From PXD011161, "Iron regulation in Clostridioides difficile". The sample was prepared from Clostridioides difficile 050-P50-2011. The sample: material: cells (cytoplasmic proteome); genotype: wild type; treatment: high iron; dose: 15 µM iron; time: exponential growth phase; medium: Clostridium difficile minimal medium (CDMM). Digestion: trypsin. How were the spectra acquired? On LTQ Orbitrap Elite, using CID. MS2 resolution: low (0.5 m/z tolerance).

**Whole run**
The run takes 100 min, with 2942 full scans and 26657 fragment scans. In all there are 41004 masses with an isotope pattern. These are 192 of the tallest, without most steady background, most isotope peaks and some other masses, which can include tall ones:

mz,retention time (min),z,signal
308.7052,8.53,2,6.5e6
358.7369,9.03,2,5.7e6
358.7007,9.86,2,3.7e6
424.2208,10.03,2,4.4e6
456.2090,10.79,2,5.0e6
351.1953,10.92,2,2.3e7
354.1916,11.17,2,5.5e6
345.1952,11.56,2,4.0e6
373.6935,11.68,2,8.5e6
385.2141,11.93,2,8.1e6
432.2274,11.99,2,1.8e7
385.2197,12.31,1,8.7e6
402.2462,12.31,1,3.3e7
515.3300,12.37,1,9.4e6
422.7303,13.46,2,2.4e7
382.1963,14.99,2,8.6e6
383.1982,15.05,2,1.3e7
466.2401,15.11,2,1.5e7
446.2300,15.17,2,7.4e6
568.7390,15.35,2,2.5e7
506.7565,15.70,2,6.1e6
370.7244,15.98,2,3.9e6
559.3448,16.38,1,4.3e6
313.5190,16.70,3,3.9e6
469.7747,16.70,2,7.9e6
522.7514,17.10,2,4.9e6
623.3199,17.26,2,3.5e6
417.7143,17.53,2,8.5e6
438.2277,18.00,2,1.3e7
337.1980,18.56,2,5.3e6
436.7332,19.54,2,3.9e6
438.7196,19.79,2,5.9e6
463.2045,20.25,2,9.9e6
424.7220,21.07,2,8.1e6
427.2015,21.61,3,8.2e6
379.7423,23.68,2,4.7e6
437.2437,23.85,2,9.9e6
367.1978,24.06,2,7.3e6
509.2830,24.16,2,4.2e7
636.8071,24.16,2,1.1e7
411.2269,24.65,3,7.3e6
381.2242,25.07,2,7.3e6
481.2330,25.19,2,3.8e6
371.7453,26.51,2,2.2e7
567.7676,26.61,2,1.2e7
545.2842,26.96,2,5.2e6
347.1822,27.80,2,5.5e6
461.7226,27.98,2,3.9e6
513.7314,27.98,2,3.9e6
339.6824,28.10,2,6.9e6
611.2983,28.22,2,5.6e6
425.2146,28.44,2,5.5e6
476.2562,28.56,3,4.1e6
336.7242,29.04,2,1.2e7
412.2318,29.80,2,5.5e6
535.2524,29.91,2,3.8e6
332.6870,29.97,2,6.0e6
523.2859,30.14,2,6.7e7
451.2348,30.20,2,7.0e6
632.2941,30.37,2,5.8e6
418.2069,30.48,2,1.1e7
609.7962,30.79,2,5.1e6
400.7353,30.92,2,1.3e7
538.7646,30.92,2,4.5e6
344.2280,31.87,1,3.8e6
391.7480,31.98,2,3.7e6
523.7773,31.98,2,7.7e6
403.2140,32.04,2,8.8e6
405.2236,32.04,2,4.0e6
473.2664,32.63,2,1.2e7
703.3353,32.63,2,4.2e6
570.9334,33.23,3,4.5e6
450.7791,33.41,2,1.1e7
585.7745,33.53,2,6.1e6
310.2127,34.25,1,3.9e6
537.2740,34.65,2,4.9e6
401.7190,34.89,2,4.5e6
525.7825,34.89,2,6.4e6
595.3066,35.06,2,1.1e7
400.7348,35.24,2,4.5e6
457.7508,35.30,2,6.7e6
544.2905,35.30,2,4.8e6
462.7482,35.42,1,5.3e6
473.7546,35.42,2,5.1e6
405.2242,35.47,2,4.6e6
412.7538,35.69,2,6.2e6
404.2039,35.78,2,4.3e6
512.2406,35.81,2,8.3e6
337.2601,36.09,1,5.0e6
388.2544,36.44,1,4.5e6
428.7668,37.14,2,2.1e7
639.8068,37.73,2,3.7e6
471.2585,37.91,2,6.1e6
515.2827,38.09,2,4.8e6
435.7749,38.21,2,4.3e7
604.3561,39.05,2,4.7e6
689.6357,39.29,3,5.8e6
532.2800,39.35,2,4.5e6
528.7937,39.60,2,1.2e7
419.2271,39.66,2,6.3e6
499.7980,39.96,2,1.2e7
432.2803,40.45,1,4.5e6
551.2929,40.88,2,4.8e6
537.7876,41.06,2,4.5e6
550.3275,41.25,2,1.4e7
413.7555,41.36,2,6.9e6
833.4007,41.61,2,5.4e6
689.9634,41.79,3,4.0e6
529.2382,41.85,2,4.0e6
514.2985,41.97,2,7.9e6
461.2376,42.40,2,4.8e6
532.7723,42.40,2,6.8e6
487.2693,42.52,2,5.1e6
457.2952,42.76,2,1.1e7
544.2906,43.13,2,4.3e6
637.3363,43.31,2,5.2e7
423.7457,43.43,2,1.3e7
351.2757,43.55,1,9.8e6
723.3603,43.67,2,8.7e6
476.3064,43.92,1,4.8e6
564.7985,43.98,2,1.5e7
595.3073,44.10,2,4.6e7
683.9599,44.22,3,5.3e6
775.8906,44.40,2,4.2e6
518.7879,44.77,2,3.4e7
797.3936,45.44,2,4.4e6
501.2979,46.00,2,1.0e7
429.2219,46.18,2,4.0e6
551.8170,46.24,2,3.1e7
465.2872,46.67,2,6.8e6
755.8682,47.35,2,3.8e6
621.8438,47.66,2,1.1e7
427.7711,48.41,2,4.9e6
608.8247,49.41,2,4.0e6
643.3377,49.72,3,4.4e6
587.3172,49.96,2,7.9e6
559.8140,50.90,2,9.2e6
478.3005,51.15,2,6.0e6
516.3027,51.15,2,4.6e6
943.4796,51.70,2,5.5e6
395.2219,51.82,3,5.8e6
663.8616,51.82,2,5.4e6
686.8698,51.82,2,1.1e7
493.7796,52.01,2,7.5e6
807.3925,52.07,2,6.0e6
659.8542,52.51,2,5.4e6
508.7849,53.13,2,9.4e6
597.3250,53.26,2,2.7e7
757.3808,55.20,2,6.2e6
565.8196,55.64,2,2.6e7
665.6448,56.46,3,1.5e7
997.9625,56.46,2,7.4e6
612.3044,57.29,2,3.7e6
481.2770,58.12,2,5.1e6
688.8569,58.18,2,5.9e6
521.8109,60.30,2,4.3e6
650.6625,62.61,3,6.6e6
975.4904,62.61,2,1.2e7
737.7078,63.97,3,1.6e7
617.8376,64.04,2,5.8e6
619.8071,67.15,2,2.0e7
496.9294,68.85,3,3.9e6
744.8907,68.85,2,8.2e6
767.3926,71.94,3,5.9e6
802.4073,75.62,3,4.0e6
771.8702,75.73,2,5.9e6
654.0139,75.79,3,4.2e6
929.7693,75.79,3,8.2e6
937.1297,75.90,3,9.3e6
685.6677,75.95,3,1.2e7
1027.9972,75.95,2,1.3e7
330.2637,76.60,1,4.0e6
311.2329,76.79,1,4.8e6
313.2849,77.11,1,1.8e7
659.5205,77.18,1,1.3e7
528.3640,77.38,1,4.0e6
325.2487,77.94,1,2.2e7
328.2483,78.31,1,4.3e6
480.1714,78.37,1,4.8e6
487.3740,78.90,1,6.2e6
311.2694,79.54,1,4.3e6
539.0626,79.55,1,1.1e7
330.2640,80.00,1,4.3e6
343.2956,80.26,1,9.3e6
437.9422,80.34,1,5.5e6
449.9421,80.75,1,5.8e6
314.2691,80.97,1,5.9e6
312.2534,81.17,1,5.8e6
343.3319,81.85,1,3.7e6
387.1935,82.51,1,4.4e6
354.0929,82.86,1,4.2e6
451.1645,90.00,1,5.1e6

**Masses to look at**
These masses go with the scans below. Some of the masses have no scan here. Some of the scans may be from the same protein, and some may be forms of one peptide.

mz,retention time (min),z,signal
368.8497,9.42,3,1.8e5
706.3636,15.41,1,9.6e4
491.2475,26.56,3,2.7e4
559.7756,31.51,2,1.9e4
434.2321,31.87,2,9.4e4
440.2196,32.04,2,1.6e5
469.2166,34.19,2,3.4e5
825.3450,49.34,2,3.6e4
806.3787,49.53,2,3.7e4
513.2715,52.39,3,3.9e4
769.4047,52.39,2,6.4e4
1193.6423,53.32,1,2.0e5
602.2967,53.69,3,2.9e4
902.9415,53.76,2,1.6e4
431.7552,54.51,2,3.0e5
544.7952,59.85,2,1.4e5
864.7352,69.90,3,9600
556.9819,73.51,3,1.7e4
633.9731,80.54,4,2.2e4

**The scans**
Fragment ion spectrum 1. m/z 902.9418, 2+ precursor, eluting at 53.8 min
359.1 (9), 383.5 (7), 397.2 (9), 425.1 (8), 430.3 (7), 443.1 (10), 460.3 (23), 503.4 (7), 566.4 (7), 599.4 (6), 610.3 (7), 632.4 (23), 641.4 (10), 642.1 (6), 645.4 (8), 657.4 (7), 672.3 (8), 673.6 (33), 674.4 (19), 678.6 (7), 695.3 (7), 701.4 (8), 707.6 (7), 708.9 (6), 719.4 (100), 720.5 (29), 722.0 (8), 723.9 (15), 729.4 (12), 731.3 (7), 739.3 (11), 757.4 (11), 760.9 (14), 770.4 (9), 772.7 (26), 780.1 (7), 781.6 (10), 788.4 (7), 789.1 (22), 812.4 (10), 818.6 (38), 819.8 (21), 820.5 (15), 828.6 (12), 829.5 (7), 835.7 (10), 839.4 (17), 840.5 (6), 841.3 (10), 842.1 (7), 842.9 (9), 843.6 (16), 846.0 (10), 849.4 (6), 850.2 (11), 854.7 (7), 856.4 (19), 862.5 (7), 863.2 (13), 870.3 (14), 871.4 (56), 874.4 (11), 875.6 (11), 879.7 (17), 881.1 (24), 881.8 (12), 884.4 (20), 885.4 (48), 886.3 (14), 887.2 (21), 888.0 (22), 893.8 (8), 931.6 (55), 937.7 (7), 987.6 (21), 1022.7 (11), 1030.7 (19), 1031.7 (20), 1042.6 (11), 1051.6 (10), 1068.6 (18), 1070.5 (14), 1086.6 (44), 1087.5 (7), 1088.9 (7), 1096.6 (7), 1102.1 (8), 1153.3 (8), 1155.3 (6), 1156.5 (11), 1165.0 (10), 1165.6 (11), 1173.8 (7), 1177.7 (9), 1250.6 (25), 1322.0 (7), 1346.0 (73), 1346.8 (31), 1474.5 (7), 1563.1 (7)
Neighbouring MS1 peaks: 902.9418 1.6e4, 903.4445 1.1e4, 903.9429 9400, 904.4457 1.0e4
Marked peaks: 359.1 = b3; 460.3 = b4; 503.4 = y4; 610.3 = b6-H2O; 632.4 = y5; 673.6 = y12++; 719.4 = y6; 720.5 = y6 iso1; 723.9 = y13++; 757.4 = b7-H2O; 781.6 = y14++; 818.6 = y7; 819.8 = y7 iso1; 856.4 = b8-H2O; 874.4 = b8; 931.6 = y8; 987.6 = b9; 1030.7 = y9; 1068.6 = b10-H2O; 1086.6 = b10; 1087.5 = b10 iso1; 1156.5 = b11-NH3; 1173.8 = b11; 1177.7 = y10; 1346.0 = y12; 1346.8 = y12 iso1
Peptide: NEDTPAM(ox)VLVSEQSIR
Estimated probability: 99%

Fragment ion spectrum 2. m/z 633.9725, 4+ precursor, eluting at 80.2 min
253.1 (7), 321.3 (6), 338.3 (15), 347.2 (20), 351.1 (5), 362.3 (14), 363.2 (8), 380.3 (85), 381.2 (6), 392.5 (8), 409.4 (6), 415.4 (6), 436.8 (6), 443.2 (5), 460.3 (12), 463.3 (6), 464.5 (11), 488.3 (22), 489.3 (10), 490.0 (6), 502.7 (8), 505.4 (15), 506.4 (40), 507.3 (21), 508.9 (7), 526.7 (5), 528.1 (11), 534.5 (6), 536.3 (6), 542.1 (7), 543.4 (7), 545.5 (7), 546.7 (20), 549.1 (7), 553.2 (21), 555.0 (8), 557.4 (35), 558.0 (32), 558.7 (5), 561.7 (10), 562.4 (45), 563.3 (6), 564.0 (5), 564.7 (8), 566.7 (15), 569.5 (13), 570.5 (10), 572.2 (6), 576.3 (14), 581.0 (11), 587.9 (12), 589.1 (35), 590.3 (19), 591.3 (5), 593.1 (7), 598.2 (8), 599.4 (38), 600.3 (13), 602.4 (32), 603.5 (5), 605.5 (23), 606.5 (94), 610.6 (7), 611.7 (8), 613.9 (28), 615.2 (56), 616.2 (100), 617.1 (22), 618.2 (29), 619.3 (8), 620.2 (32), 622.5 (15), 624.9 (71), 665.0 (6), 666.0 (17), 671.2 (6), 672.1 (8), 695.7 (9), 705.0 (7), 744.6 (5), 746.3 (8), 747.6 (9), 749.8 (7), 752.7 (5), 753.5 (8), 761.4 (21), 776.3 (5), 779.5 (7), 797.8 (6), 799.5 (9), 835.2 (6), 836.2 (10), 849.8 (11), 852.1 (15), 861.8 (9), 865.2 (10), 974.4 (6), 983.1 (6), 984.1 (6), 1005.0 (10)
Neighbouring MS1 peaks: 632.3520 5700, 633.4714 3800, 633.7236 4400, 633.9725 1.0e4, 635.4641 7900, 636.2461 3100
Marked peaks: none
Peptide: unidentified

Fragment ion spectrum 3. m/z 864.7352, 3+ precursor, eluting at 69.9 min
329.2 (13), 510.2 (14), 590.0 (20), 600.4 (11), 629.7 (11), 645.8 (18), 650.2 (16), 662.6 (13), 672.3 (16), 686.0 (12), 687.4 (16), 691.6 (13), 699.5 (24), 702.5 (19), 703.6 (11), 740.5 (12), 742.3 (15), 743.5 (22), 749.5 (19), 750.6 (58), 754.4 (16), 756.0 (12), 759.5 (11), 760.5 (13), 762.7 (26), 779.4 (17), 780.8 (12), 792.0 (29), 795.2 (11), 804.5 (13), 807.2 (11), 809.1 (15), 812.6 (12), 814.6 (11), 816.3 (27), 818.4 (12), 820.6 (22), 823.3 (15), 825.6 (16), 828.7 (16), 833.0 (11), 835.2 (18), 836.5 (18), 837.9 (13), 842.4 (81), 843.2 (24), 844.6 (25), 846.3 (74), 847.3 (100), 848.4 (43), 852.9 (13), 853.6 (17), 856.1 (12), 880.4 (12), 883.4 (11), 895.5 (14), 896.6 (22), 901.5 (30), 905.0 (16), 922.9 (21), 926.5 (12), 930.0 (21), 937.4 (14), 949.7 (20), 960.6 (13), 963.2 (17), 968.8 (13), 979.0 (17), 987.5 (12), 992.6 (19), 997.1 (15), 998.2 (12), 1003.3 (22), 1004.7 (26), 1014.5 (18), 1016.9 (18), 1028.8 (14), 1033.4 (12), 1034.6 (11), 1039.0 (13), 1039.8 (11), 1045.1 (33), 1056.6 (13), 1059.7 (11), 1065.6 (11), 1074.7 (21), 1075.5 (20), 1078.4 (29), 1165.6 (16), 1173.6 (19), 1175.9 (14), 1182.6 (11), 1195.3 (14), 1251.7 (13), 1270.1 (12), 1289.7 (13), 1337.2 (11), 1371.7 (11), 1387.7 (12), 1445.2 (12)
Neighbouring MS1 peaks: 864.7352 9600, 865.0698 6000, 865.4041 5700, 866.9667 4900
Marked peaks: 818.4 = y7; 846.3 = b8; 901.5 = y8-H2O; 922.9 = b17++; 1014.5 = b10-H2O or b19-H2O++; 1074.7 = y19++
Peptide: RDDGSTLTGEYFTTQTASNEIER at M+1
Estimated probability: 35%

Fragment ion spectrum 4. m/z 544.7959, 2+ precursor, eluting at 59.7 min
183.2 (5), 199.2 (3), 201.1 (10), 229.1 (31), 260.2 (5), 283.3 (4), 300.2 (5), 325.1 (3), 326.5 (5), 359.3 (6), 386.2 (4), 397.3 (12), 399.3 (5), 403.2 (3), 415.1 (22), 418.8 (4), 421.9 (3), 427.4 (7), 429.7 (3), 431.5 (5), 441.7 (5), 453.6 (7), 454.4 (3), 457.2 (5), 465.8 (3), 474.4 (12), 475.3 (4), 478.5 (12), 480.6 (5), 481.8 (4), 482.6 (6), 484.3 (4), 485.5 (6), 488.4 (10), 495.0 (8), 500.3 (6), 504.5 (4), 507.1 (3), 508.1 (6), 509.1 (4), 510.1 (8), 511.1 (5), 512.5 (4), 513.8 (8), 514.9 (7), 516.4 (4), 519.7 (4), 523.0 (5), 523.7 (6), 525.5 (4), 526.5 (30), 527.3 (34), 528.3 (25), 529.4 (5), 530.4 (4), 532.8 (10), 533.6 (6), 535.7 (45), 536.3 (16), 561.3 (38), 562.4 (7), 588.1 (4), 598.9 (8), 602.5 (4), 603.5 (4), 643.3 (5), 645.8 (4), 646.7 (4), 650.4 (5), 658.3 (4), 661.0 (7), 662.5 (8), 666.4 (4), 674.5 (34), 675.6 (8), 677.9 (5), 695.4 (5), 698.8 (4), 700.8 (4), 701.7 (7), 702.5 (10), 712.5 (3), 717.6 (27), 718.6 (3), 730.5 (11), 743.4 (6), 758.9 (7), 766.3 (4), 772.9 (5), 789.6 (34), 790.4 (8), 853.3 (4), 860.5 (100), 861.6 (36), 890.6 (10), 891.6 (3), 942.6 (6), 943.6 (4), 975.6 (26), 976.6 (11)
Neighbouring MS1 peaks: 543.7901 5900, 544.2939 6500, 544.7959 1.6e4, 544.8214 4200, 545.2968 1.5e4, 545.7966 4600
Marked peaks: 201.1 = a2; 229.1 = b2; 260.2 = y2; 300.2 = b3; 359.3 = y3; 397.3 = b4-H2O; 415.1 = b4; 474.4 = y4; 475.3 = y4 iso1; 488.4 = y9++; 535.7 = precursor-H2O++; 561.3 = y5; 562.4 = y5 iso1; 674.5 = y6; 675.6 = y6 iso1; 702.5 = a7; 730.5 = b7; 789.6 = y7; 790.4 = y7 iso1; 860.5 = y8; 861.6 = y8 iso1; 942.6 = b9; 943.6 = b9 iso1; 975.6 = y9; 976.6 = y9 iso1
Peptide: IDADLSDVLK
Estimated probability: 99%

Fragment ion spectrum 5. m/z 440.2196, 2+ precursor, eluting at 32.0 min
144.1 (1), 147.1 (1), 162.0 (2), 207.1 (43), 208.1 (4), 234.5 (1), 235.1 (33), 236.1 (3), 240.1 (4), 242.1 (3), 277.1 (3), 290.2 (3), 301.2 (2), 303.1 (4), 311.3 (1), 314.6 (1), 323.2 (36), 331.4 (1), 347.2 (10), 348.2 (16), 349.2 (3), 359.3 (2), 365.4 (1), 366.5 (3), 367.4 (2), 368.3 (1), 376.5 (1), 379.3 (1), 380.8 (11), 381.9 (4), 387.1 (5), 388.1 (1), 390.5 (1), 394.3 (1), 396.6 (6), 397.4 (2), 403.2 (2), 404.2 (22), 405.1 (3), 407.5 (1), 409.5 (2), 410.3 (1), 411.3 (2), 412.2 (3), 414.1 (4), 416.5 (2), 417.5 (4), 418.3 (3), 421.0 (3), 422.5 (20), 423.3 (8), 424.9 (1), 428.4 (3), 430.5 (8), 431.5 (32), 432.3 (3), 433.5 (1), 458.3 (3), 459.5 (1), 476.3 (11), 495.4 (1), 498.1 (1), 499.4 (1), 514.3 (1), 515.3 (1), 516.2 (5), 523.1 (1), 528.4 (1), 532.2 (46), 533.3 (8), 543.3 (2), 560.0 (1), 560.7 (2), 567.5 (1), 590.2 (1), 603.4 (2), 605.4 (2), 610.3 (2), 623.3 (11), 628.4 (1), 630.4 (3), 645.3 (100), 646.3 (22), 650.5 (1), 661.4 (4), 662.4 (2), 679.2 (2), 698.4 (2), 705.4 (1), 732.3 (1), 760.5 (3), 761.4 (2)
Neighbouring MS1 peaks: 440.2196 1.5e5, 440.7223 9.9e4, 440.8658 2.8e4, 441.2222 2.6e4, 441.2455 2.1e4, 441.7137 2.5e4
Marked peaks: 207.1 = a2; 235.1 = b2; 290.2 = y2; 323.2 = y5++; 348.2 = b3; 387.1 = y3-NH3; 388.1 = y3-NH3 iso1; 404.2 = y3; 405.1 = y3 iso1; 431.5 = precursor-H2O++; 458.3 = b4-H2O; 459.5 = b4-H2O iso1; 476.3 = b4; 532.2 = y4; 533.3 = y4 iso1; 645.3 = y5; 646.3 = y5 iso1
Peptide: SFLQNDR
Estimated probability: 99%

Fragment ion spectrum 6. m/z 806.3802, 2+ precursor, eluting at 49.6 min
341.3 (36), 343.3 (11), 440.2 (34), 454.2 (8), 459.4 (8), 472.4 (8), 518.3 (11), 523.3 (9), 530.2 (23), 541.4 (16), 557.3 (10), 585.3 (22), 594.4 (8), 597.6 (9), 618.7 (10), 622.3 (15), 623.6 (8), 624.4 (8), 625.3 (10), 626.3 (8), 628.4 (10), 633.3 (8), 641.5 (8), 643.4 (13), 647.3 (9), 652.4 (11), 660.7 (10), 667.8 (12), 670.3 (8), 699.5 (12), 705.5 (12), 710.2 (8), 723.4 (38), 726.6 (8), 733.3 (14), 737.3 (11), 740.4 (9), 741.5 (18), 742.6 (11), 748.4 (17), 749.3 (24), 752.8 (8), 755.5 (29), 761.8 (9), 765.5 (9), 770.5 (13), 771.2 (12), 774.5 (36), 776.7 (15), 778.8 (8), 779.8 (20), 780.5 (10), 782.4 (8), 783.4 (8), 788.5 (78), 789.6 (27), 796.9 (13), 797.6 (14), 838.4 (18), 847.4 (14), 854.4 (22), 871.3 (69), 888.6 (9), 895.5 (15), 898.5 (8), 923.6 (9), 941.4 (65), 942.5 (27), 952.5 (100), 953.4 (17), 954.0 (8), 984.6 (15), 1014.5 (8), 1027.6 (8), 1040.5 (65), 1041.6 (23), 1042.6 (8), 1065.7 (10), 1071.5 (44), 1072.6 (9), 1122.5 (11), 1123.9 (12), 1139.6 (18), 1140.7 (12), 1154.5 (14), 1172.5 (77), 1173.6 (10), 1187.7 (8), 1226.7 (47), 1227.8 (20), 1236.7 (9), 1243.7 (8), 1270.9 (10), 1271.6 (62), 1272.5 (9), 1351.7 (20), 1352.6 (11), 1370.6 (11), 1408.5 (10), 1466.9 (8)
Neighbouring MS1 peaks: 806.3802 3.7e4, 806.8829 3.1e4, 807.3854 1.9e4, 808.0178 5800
Marked peaks: 518.3 = y4; 530.2 = b5-NH3; 643.4 = b6-NH3; 647.3 = y5; 748.4 = y6; 797.6 = precursor-H2O++; 847.4 = b8-NH3; 895.5 = y7; 952.5 = y8; 953.4 = y8 iso1; 1122.5 = y10; 1236.7 = y11; 1351.7 = y12
Peptide: FIDNGIGM(ox)TEEEIK
Estimated probability: 99%

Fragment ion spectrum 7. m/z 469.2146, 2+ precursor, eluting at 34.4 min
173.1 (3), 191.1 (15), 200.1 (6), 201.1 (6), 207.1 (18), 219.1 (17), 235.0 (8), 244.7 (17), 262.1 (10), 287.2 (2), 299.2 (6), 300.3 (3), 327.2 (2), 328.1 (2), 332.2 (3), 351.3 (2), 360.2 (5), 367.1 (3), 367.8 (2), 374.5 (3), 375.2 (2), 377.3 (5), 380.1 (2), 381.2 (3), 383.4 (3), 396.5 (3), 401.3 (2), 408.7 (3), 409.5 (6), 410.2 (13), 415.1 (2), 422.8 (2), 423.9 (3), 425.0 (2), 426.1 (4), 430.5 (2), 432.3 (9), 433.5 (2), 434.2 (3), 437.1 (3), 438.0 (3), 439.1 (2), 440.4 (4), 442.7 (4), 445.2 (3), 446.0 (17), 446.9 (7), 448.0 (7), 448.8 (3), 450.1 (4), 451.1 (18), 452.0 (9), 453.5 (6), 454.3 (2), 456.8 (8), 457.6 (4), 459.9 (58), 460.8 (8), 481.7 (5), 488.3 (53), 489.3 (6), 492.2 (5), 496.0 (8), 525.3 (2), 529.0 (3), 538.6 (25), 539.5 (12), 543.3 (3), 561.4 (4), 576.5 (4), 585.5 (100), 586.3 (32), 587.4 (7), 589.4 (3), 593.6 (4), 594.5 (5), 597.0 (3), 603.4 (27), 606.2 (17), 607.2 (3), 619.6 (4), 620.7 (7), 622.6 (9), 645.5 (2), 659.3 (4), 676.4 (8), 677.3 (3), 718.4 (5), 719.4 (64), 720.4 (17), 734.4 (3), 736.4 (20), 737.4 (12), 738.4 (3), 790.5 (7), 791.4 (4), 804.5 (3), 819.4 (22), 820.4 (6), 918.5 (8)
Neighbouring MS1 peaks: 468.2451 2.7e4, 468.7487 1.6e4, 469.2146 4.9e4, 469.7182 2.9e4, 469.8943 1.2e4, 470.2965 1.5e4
Marked peaks: 191.1 = a2; 201.1 = b2-H2O; 219.1 = b2; 262.1 = y2; 332.2 = b3; 459.9 = precursor-H2O++; 492.2 = y4; 543.3 = b5-H2O; 606.2 = y5; 607.2 = y5 iso1; 659.3 = b6-NH3; 676.4 = b6; 677.3 = b6 iso1; 719.4 = y6; 720.4 = y6 iso1
Peptide: FALNDDDK
Estimated probability: 99%

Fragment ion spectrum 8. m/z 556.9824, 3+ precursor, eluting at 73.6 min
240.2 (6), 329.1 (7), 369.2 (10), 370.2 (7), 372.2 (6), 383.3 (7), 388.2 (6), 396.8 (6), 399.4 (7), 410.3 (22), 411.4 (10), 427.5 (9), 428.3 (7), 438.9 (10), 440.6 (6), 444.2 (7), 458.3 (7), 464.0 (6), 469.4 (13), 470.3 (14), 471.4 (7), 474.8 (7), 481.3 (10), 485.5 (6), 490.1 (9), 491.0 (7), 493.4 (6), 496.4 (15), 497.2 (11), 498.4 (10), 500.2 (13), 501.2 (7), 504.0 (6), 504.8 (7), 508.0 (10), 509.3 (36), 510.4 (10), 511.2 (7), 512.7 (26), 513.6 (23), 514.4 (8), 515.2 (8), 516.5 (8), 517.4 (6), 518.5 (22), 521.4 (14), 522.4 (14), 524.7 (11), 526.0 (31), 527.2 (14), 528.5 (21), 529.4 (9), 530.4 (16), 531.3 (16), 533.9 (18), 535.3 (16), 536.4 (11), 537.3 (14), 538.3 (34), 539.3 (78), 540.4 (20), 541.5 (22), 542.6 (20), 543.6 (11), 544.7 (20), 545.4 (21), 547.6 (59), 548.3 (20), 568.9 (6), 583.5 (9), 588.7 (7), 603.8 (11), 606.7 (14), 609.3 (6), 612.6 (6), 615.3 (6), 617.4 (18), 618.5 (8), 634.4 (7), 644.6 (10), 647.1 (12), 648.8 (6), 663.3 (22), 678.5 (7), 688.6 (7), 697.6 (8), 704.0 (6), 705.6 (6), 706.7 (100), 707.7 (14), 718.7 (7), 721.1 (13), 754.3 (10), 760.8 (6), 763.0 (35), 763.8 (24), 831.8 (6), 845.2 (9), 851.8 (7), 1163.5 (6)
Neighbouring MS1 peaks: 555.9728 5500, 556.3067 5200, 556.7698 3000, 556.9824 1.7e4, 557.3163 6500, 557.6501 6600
Marked peaks: 240.2 = b3-H2O; 458.3 = b5; 470.3 = y4 or b9++; 509.3 = y13+++; 538.3 = y9++ or y14+++; 606.7 = y10++; 617.4 = y5; 618.5 = y5 iso1; 663.3 = y11++; 706.7 = y12++; 763.0 = y13++
Peptide: GSISIHTENIFPIIK
Estimated probability: 99%

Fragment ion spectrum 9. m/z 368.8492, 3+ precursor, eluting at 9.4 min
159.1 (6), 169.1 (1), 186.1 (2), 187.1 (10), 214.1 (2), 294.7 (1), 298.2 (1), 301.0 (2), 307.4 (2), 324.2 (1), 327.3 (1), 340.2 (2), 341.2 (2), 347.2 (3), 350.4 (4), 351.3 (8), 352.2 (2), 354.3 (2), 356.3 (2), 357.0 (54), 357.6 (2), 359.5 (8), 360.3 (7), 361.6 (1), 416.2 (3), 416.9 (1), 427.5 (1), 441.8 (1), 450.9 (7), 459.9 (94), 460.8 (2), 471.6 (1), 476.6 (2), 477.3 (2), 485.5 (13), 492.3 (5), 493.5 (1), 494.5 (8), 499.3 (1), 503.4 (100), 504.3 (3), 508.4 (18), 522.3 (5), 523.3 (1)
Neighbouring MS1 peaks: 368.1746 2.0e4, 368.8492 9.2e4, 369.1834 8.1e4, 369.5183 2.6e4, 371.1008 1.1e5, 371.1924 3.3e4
Marked peaks: 159.1 = a2; 187.1 = b2; 416.2 = y7++; 459.9 = y8++; 492.3 = y4; 493.5 = y4 iso1; 494.5 = y9-H2O++; 503.4 = y9++
Peptide: VSSTTHPM(ox)TK
Estimated probability: 85%

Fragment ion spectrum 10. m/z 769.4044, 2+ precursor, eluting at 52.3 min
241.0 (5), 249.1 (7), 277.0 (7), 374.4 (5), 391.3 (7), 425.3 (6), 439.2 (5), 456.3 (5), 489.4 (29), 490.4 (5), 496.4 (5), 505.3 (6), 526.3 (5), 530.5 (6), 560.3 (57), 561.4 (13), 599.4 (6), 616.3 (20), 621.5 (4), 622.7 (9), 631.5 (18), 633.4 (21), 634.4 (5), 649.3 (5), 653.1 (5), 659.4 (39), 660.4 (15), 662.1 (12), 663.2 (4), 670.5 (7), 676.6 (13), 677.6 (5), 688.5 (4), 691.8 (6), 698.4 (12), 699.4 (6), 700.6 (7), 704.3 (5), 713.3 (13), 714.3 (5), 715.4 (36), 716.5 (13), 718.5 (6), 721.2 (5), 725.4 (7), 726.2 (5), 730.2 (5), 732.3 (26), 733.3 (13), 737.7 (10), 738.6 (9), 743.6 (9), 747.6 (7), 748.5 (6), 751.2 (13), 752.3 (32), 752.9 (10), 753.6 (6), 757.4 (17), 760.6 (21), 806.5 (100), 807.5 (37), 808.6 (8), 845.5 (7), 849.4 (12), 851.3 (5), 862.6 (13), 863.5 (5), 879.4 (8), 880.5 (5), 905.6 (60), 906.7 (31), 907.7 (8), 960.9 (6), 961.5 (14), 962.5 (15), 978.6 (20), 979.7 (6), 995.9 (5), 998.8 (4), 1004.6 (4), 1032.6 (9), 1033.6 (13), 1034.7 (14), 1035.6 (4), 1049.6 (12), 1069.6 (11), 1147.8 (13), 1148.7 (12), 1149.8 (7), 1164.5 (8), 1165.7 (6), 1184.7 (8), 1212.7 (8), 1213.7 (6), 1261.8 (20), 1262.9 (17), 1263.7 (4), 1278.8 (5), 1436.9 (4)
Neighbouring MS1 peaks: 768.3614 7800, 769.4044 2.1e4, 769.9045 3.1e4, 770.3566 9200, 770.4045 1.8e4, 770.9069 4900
Marked peaks: 249.1 = a2; 374.4 = y3; 391.3 = b3; 489.4 = y4; 490.4 = y4 iso1; 505.3 = b4; 560.3 = y5; 561.4 = y5 iso1; 616.3 = b5-NH3; 631.5 = y11++; 633.4 = b5; 634.4 = b5 iso1; 659.4 = y6; 660.4 = y6 iso1; 715.4 = b6-NH3; 716.5 = b6-NH3 iso1; 732.3 = b6; 733.3 = b6 iso1; 760.6 = precursor-H2O++; 806.5 = y7; 807.5 = y7 iso1; 879.4 = b7; 880.5 = b7 iso1; 905.6 = y8; 906.7 = y8 iso1; 961.5 = b8-NH3; 978.6 = b8; 979.7 = b8 iso1; 1032.6 = b9-NH3; 1033.6 = y9; 1049.6 = b9; 1147.8 = y10; 1148.7 = y10 iso1; 1164.5 = b10; 1165.7 = b10 iso1; 1261.8 = y11; 1262.9 = y11 iso1; 1278.8 = b11
Peptide: LYNNQVFVADNIK
Estimated probability: 99%

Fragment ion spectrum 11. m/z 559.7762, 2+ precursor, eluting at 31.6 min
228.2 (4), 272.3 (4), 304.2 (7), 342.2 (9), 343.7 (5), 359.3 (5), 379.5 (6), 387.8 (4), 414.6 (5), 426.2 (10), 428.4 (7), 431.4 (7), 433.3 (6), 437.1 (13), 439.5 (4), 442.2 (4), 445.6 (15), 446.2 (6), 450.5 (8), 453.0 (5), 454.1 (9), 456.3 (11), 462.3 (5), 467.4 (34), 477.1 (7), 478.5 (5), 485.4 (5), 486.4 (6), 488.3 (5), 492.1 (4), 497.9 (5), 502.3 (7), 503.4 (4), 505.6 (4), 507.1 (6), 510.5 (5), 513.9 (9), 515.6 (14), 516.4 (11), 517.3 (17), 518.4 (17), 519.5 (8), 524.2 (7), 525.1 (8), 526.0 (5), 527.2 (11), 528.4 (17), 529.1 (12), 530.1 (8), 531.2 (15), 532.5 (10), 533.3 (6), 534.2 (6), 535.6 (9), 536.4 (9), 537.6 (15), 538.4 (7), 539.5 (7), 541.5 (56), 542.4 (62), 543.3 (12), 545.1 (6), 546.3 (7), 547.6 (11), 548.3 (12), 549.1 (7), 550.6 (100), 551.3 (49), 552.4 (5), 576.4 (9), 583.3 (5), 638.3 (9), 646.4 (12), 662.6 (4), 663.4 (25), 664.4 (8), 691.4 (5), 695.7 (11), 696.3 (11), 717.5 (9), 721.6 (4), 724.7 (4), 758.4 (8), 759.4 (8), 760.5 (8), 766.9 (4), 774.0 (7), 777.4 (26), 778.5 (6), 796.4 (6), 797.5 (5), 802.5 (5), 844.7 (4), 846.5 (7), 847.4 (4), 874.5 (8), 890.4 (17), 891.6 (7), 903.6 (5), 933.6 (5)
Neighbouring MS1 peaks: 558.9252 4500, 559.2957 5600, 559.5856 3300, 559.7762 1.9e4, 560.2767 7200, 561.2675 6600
Marked peaks: 342.2 = b3; 456.3 = b4; 550.6 = precursor-H2O++; 576.4 = y5; 663.4 = y6; 664.4 = y6 iso1; 759.4 = y7-H2O; 777.4 = y7; 778.5 = y7 iso1; 890.4 = y8; 891.6 = y8 iso1
Peptide: LDLNSDANTR
Estimated probability: 65%

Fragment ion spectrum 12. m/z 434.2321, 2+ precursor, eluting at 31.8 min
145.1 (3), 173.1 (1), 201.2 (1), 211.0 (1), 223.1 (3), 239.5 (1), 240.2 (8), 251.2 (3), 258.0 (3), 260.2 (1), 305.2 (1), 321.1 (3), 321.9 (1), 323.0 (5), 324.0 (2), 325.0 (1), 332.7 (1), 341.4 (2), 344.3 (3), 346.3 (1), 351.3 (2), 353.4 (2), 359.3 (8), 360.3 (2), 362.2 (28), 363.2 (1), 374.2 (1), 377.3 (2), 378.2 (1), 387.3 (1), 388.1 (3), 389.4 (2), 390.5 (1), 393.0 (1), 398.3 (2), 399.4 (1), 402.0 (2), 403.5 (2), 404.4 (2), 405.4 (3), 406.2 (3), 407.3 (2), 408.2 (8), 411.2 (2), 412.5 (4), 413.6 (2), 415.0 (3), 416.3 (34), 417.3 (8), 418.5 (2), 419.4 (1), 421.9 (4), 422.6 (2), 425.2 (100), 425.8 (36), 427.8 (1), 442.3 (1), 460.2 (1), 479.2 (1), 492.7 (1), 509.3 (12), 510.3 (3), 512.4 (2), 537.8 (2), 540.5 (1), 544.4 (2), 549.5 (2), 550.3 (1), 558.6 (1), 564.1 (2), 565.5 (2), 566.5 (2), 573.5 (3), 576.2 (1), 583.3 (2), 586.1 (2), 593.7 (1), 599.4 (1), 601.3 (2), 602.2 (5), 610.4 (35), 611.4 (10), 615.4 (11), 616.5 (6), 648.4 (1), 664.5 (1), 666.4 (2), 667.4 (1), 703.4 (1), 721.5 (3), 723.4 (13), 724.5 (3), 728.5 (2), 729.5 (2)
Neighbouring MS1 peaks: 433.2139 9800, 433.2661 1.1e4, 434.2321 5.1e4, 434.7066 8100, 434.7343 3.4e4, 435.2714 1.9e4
Marked peaks: 145.1 = b2; 240.2 = b3-H2O; 359.3 = b4; 360.3 = b4 iso1; 362.2 = y7++; 408.2 = y4; 425.2 = precursor-H2O++; 509.3 = y5; 510.3 = y5 iso1; 610.4 = y6; 611.4 = y6 iso1; 721.5 = b8; 723.4 = y7; 724.5 = y7 iso1
Peptide: GSLTTGGFK
Estimated probability: 99%

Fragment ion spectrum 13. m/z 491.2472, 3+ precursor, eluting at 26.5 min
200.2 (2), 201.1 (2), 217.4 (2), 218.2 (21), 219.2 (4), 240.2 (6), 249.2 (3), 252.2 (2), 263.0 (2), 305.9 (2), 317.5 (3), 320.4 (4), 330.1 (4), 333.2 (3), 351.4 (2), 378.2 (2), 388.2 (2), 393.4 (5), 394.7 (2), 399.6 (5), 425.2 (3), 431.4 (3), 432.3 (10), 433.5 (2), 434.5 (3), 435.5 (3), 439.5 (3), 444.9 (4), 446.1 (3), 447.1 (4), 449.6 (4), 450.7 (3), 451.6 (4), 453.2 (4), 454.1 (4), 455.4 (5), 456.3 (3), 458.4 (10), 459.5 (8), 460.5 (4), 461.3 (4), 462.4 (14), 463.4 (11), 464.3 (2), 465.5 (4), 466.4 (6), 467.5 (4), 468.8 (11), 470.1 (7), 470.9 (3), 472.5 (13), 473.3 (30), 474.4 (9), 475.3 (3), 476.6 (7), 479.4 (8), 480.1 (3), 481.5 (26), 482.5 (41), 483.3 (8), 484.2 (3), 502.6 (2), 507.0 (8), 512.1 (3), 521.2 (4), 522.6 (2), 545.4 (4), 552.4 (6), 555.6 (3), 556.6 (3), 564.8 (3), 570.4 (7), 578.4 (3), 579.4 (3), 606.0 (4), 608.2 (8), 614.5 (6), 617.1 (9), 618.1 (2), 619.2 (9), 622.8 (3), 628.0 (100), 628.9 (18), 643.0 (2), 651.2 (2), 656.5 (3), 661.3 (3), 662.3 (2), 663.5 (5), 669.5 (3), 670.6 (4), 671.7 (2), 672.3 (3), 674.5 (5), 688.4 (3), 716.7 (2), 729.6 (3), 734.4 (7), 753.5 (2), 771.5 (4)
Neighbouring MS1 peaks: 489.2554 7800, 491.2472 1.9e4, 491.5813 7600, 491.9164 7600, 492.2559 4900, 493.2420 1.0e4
Marked peaks: 218.2 = y2; 240.2 = b2; 333.2 = y3; 432.3 = y4; 433.5 = y4 iso1; 545.4 = y5; 617.1 = y11++; 619.2 = b11-H2O++ or b11-NH3++; 628.0 = b11++; 674.5 = y6
Peptide: (pyro)-QKEDGKEEIVDAK
Estimated probability: 99%

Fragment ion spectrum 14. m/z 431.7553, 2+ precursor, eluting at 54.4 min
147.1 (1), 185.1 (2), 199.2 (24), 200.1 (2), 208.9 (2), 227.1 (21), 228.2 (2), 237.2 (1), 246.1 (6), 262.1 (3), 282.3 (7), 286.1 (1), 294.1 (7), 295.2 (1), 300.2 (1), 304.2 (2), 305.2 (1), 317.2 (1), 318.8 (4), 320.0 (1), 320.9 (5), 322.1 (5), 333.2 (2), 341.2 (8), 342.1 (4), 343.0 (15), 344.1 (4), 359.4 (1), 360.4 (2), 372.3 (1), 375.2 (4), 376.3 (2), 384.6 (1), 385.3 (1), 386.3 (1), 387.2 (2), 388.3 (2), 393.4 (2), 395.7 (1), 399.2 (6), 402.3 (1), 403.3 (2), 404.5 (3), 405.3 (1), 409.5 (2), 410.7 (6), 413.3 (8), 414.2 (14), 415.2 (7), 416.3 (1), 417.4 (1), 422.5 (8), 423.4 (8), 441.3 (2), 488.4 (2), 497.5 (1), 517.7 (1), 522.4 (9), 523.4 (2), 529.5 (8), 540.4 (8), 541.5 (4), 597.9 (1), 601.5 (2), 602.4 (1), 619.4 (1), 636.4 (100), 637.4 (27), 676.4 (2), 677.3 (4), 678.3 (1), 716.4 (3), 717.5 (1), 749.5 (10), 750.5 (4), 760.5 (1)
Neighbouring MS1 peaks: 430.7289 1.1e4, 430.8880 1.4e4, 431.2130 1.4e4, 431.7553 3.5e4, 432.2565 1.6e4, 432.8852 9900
Marked peaks: 199.2 = a2; 227.1 = b2; 262.1 = y2; 318.8 = y5++; 341.2 = b3; 522.4 = y4; 523.4 = y4 iso1; 636.4 = y5; 637.4 = y5 iso1; 716.4 = b6; 717.5 = b6 iso1; 749.5 = y6; 750.5 = y6 iso1
Peptide: LLNFIDK
Estimated probability: 99%

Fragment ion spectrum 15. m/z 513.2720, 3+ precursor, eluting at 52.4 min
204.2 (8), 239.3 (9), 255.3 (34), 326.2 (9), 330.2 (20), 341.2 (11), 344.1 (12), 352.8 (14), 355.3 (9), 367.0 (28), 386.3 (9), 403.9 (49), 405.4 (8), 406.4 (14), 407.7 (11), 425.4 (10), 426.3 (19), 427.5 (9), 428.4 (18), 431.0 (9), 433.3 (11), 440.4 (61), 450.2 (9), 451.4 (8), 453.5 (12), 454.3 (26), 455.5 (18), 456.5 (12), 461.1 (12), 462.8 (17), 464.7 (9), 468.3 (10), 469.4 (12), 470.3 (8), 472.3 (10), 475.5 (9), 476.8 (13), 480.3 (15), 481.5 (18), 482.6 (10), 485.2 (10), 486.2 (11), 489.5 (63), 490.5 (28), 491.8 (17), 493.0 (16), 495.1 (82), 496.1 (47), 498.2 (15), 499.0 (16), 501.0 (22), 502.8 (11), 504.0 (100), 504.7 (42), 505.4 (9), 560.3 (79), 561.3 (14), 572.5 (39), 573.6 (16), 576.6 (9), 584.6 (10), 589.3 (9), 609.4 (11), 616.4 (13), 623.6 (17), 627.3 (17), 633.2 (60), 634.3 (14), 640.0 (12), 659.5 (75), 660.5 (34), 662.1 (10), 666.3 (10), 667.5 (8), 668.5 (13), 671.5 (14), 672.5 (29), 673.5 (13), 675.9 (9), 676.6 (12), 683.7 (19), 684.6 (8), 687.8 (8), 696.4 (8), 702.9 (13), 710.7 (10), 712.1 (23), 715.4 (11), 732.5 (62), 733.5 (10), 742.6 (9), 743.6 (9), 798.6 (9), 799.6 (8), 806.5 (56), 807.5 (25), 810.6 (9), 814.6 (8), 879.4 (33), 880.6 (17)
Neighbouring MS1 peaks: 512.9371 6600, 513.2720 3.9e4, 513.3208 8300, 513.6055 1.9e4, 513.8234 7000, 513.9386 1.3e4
Same neutral mass as scan 10, in a different charge state and at about the same time. The peaks in common include scan 10's b5, b6, b7, y4, y5, y6 and y7.
Marked peaks: 330.2 = y6++; 367.0 = b6++; 403.9 = y7++; 440.4 = b7++; 453.5 = y8++; 489.5 = y4; 560.3 = y5; 561.3 = y5 iso1; 633.2 = b5; 634.3 = b5 iso1; 640.0 = b11++; 659.5 = y6; 660.5 = y6 iso1; 696.4 = b12++; 732.5 = b6; 733.5 = b6 iso1; 806.5 = y7; 807.5 = y7 iso1; 879.4 = b7; 880.6 = b7 iso1
Peptide: LYNNQVFVADNIK
Estimated probability: 99%

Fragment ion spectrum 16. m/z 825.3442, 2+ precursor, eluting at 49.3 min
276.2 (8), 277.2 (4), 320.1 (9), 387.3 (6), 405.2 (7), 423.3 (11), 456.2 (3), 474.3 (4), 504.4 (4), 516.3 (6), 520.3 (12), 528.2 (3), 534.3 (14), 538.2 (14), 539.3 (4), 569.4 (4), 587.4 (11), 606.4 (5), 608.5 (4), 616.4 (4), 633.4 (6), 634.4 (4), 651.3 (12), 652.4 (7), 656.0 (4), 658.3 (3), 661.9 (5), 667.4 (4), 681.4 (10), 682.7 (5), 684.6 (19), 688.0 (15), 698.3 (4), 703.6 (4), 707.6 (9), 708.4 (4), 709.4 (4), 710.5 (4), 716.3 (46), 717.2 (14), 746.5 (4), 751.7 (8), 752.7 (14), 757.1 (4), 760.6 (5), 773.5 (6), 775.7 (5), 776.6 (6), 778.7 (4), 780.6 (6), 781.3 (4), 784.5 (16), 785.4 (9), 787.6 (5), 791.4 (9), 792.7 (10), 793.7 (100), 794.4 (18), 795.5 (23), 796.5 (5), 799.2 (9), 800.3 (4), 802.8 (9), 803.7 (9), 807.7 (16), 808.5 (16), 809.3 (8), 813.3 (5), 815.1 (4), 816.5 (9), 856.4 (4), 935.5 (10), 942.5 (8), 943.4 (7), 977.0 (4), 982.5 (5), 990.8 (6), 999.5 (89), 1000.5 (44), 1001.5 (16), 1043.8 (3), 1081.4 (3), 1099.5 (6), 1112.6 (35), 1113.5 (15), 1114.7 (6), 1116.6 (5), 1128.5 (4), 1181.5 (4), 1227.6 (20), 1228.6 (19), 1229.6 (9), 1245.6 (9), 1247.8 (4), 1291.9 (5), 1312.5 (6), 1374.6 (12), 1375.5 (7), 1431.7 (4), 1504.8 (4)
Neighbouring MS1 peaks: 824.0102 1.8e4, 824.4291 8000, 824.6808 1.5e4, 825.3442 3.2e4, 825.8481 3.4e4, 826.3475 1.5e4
Marked peaks: 387.3 = y3-H2O; 423.3 = b4; 516.3 = y4-H2O; 520.3 = b5-H2O; 534.3 = y4; 538.2 = b5; 539.3 = b5 iso1; 633.4 = b6-H2O; 651.3 = b6; 681.4 = y5; 688.0 = y11++; 707.6 = y12-H2O++; 716.3 = y12++; 795.5 = y6; 796.5 = y6 iso1; 816.5 = precursor-H2O++; 942.5 = y7; 982.5 = y8-NH3; 999.5 = y8; 1000.5 = y8 iso1; 1099.5 = b10-NH3; 1112.6 = y9; 1113.5 = y9 iso1; 1116.6 = b10; 1227.6 = y10; 1228.6 = y10 iso1; 1245.6 = b11; 1374.6 = y11 or b12; 1431.7 = y12
Peptide: FAGM(ox)DLGM(ox)NFEEEK
Estimated probability: 99%

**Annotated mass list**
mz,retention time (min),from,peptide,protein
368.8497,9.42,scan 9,VSSTTHPM(ox)TK,rbo
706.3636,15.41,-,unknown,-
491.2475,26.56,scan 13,(pyro)-QKEDGKEEIVDAK,htpG
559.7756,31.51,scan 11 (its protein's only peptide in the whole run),LDLNSDANTR (uncertain),"histidine kinase (Q18AL3), if the peptide is right (rests on one peptide)"
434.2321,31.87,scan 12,GSLTTGGFK,Glycosyl transferase (A0A9P3YNQ7)
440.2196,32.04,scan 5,SFLQNDR,htpG
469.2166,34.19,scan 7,FALNDDDK,rbo
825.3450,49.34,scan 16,FAGM(ox)DLGM(ox)NFEEEK,htpG
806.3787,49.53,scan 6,FIDNGIGM(ox)TEEEIK,htpG
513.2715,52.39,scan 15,LYNNQVFVADNIK,htpG
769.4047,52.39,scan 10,LYNNQVFVADNIK,htpG
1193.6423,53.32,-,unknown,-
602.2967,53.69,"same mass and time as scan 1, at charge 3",NEDTPAM(ox)VLVSEQSIR,htpG
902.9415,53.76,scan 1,NEDTPAM(ox)VLVSEQSIR,htpG
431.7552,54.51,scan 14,LLNFIDK,Glycosyl transferase (A0A9P3YNQ7)
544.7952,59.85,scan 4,IDADLSDVLK,htpG
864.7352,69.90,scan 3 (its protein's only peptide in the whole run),RDDGSTLTGEYFTTQTASNEIER at M+1 (only a guess),"Adenine specific DNA methylase Mod (A0AAX3H5Y9), if the peptide is right (rests on one peptide)"
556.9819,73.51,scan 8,GSISIHTENIFPIIK,htpG
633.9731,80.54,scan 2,unknown,-

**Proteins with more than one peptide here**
- Scans 1, 4, 5, 6, 8, 10, 13, 15 and 16: 8 peptides of Heat shock protein 90 (htpG, A0AB74R2J0). These scans cover residues 6-20, 77-90, 229-241, 315-327, 353-359, 493-502, 542-557 and 565-578 of its 645 residues.
- Scans 7 and 9: 2 peptides of Desulfoferrodoxin (rbo, A0AB74R5W3). These scans cover residues 64-73 and 103-110 of its 128 residues.
- Scans 12 and 14: 2 peptides of Glycosyl transferase (KRQ00_000631, A0A9P3YNQ7). These scans cover residues 114-122 and 265-271 of its 274 residues.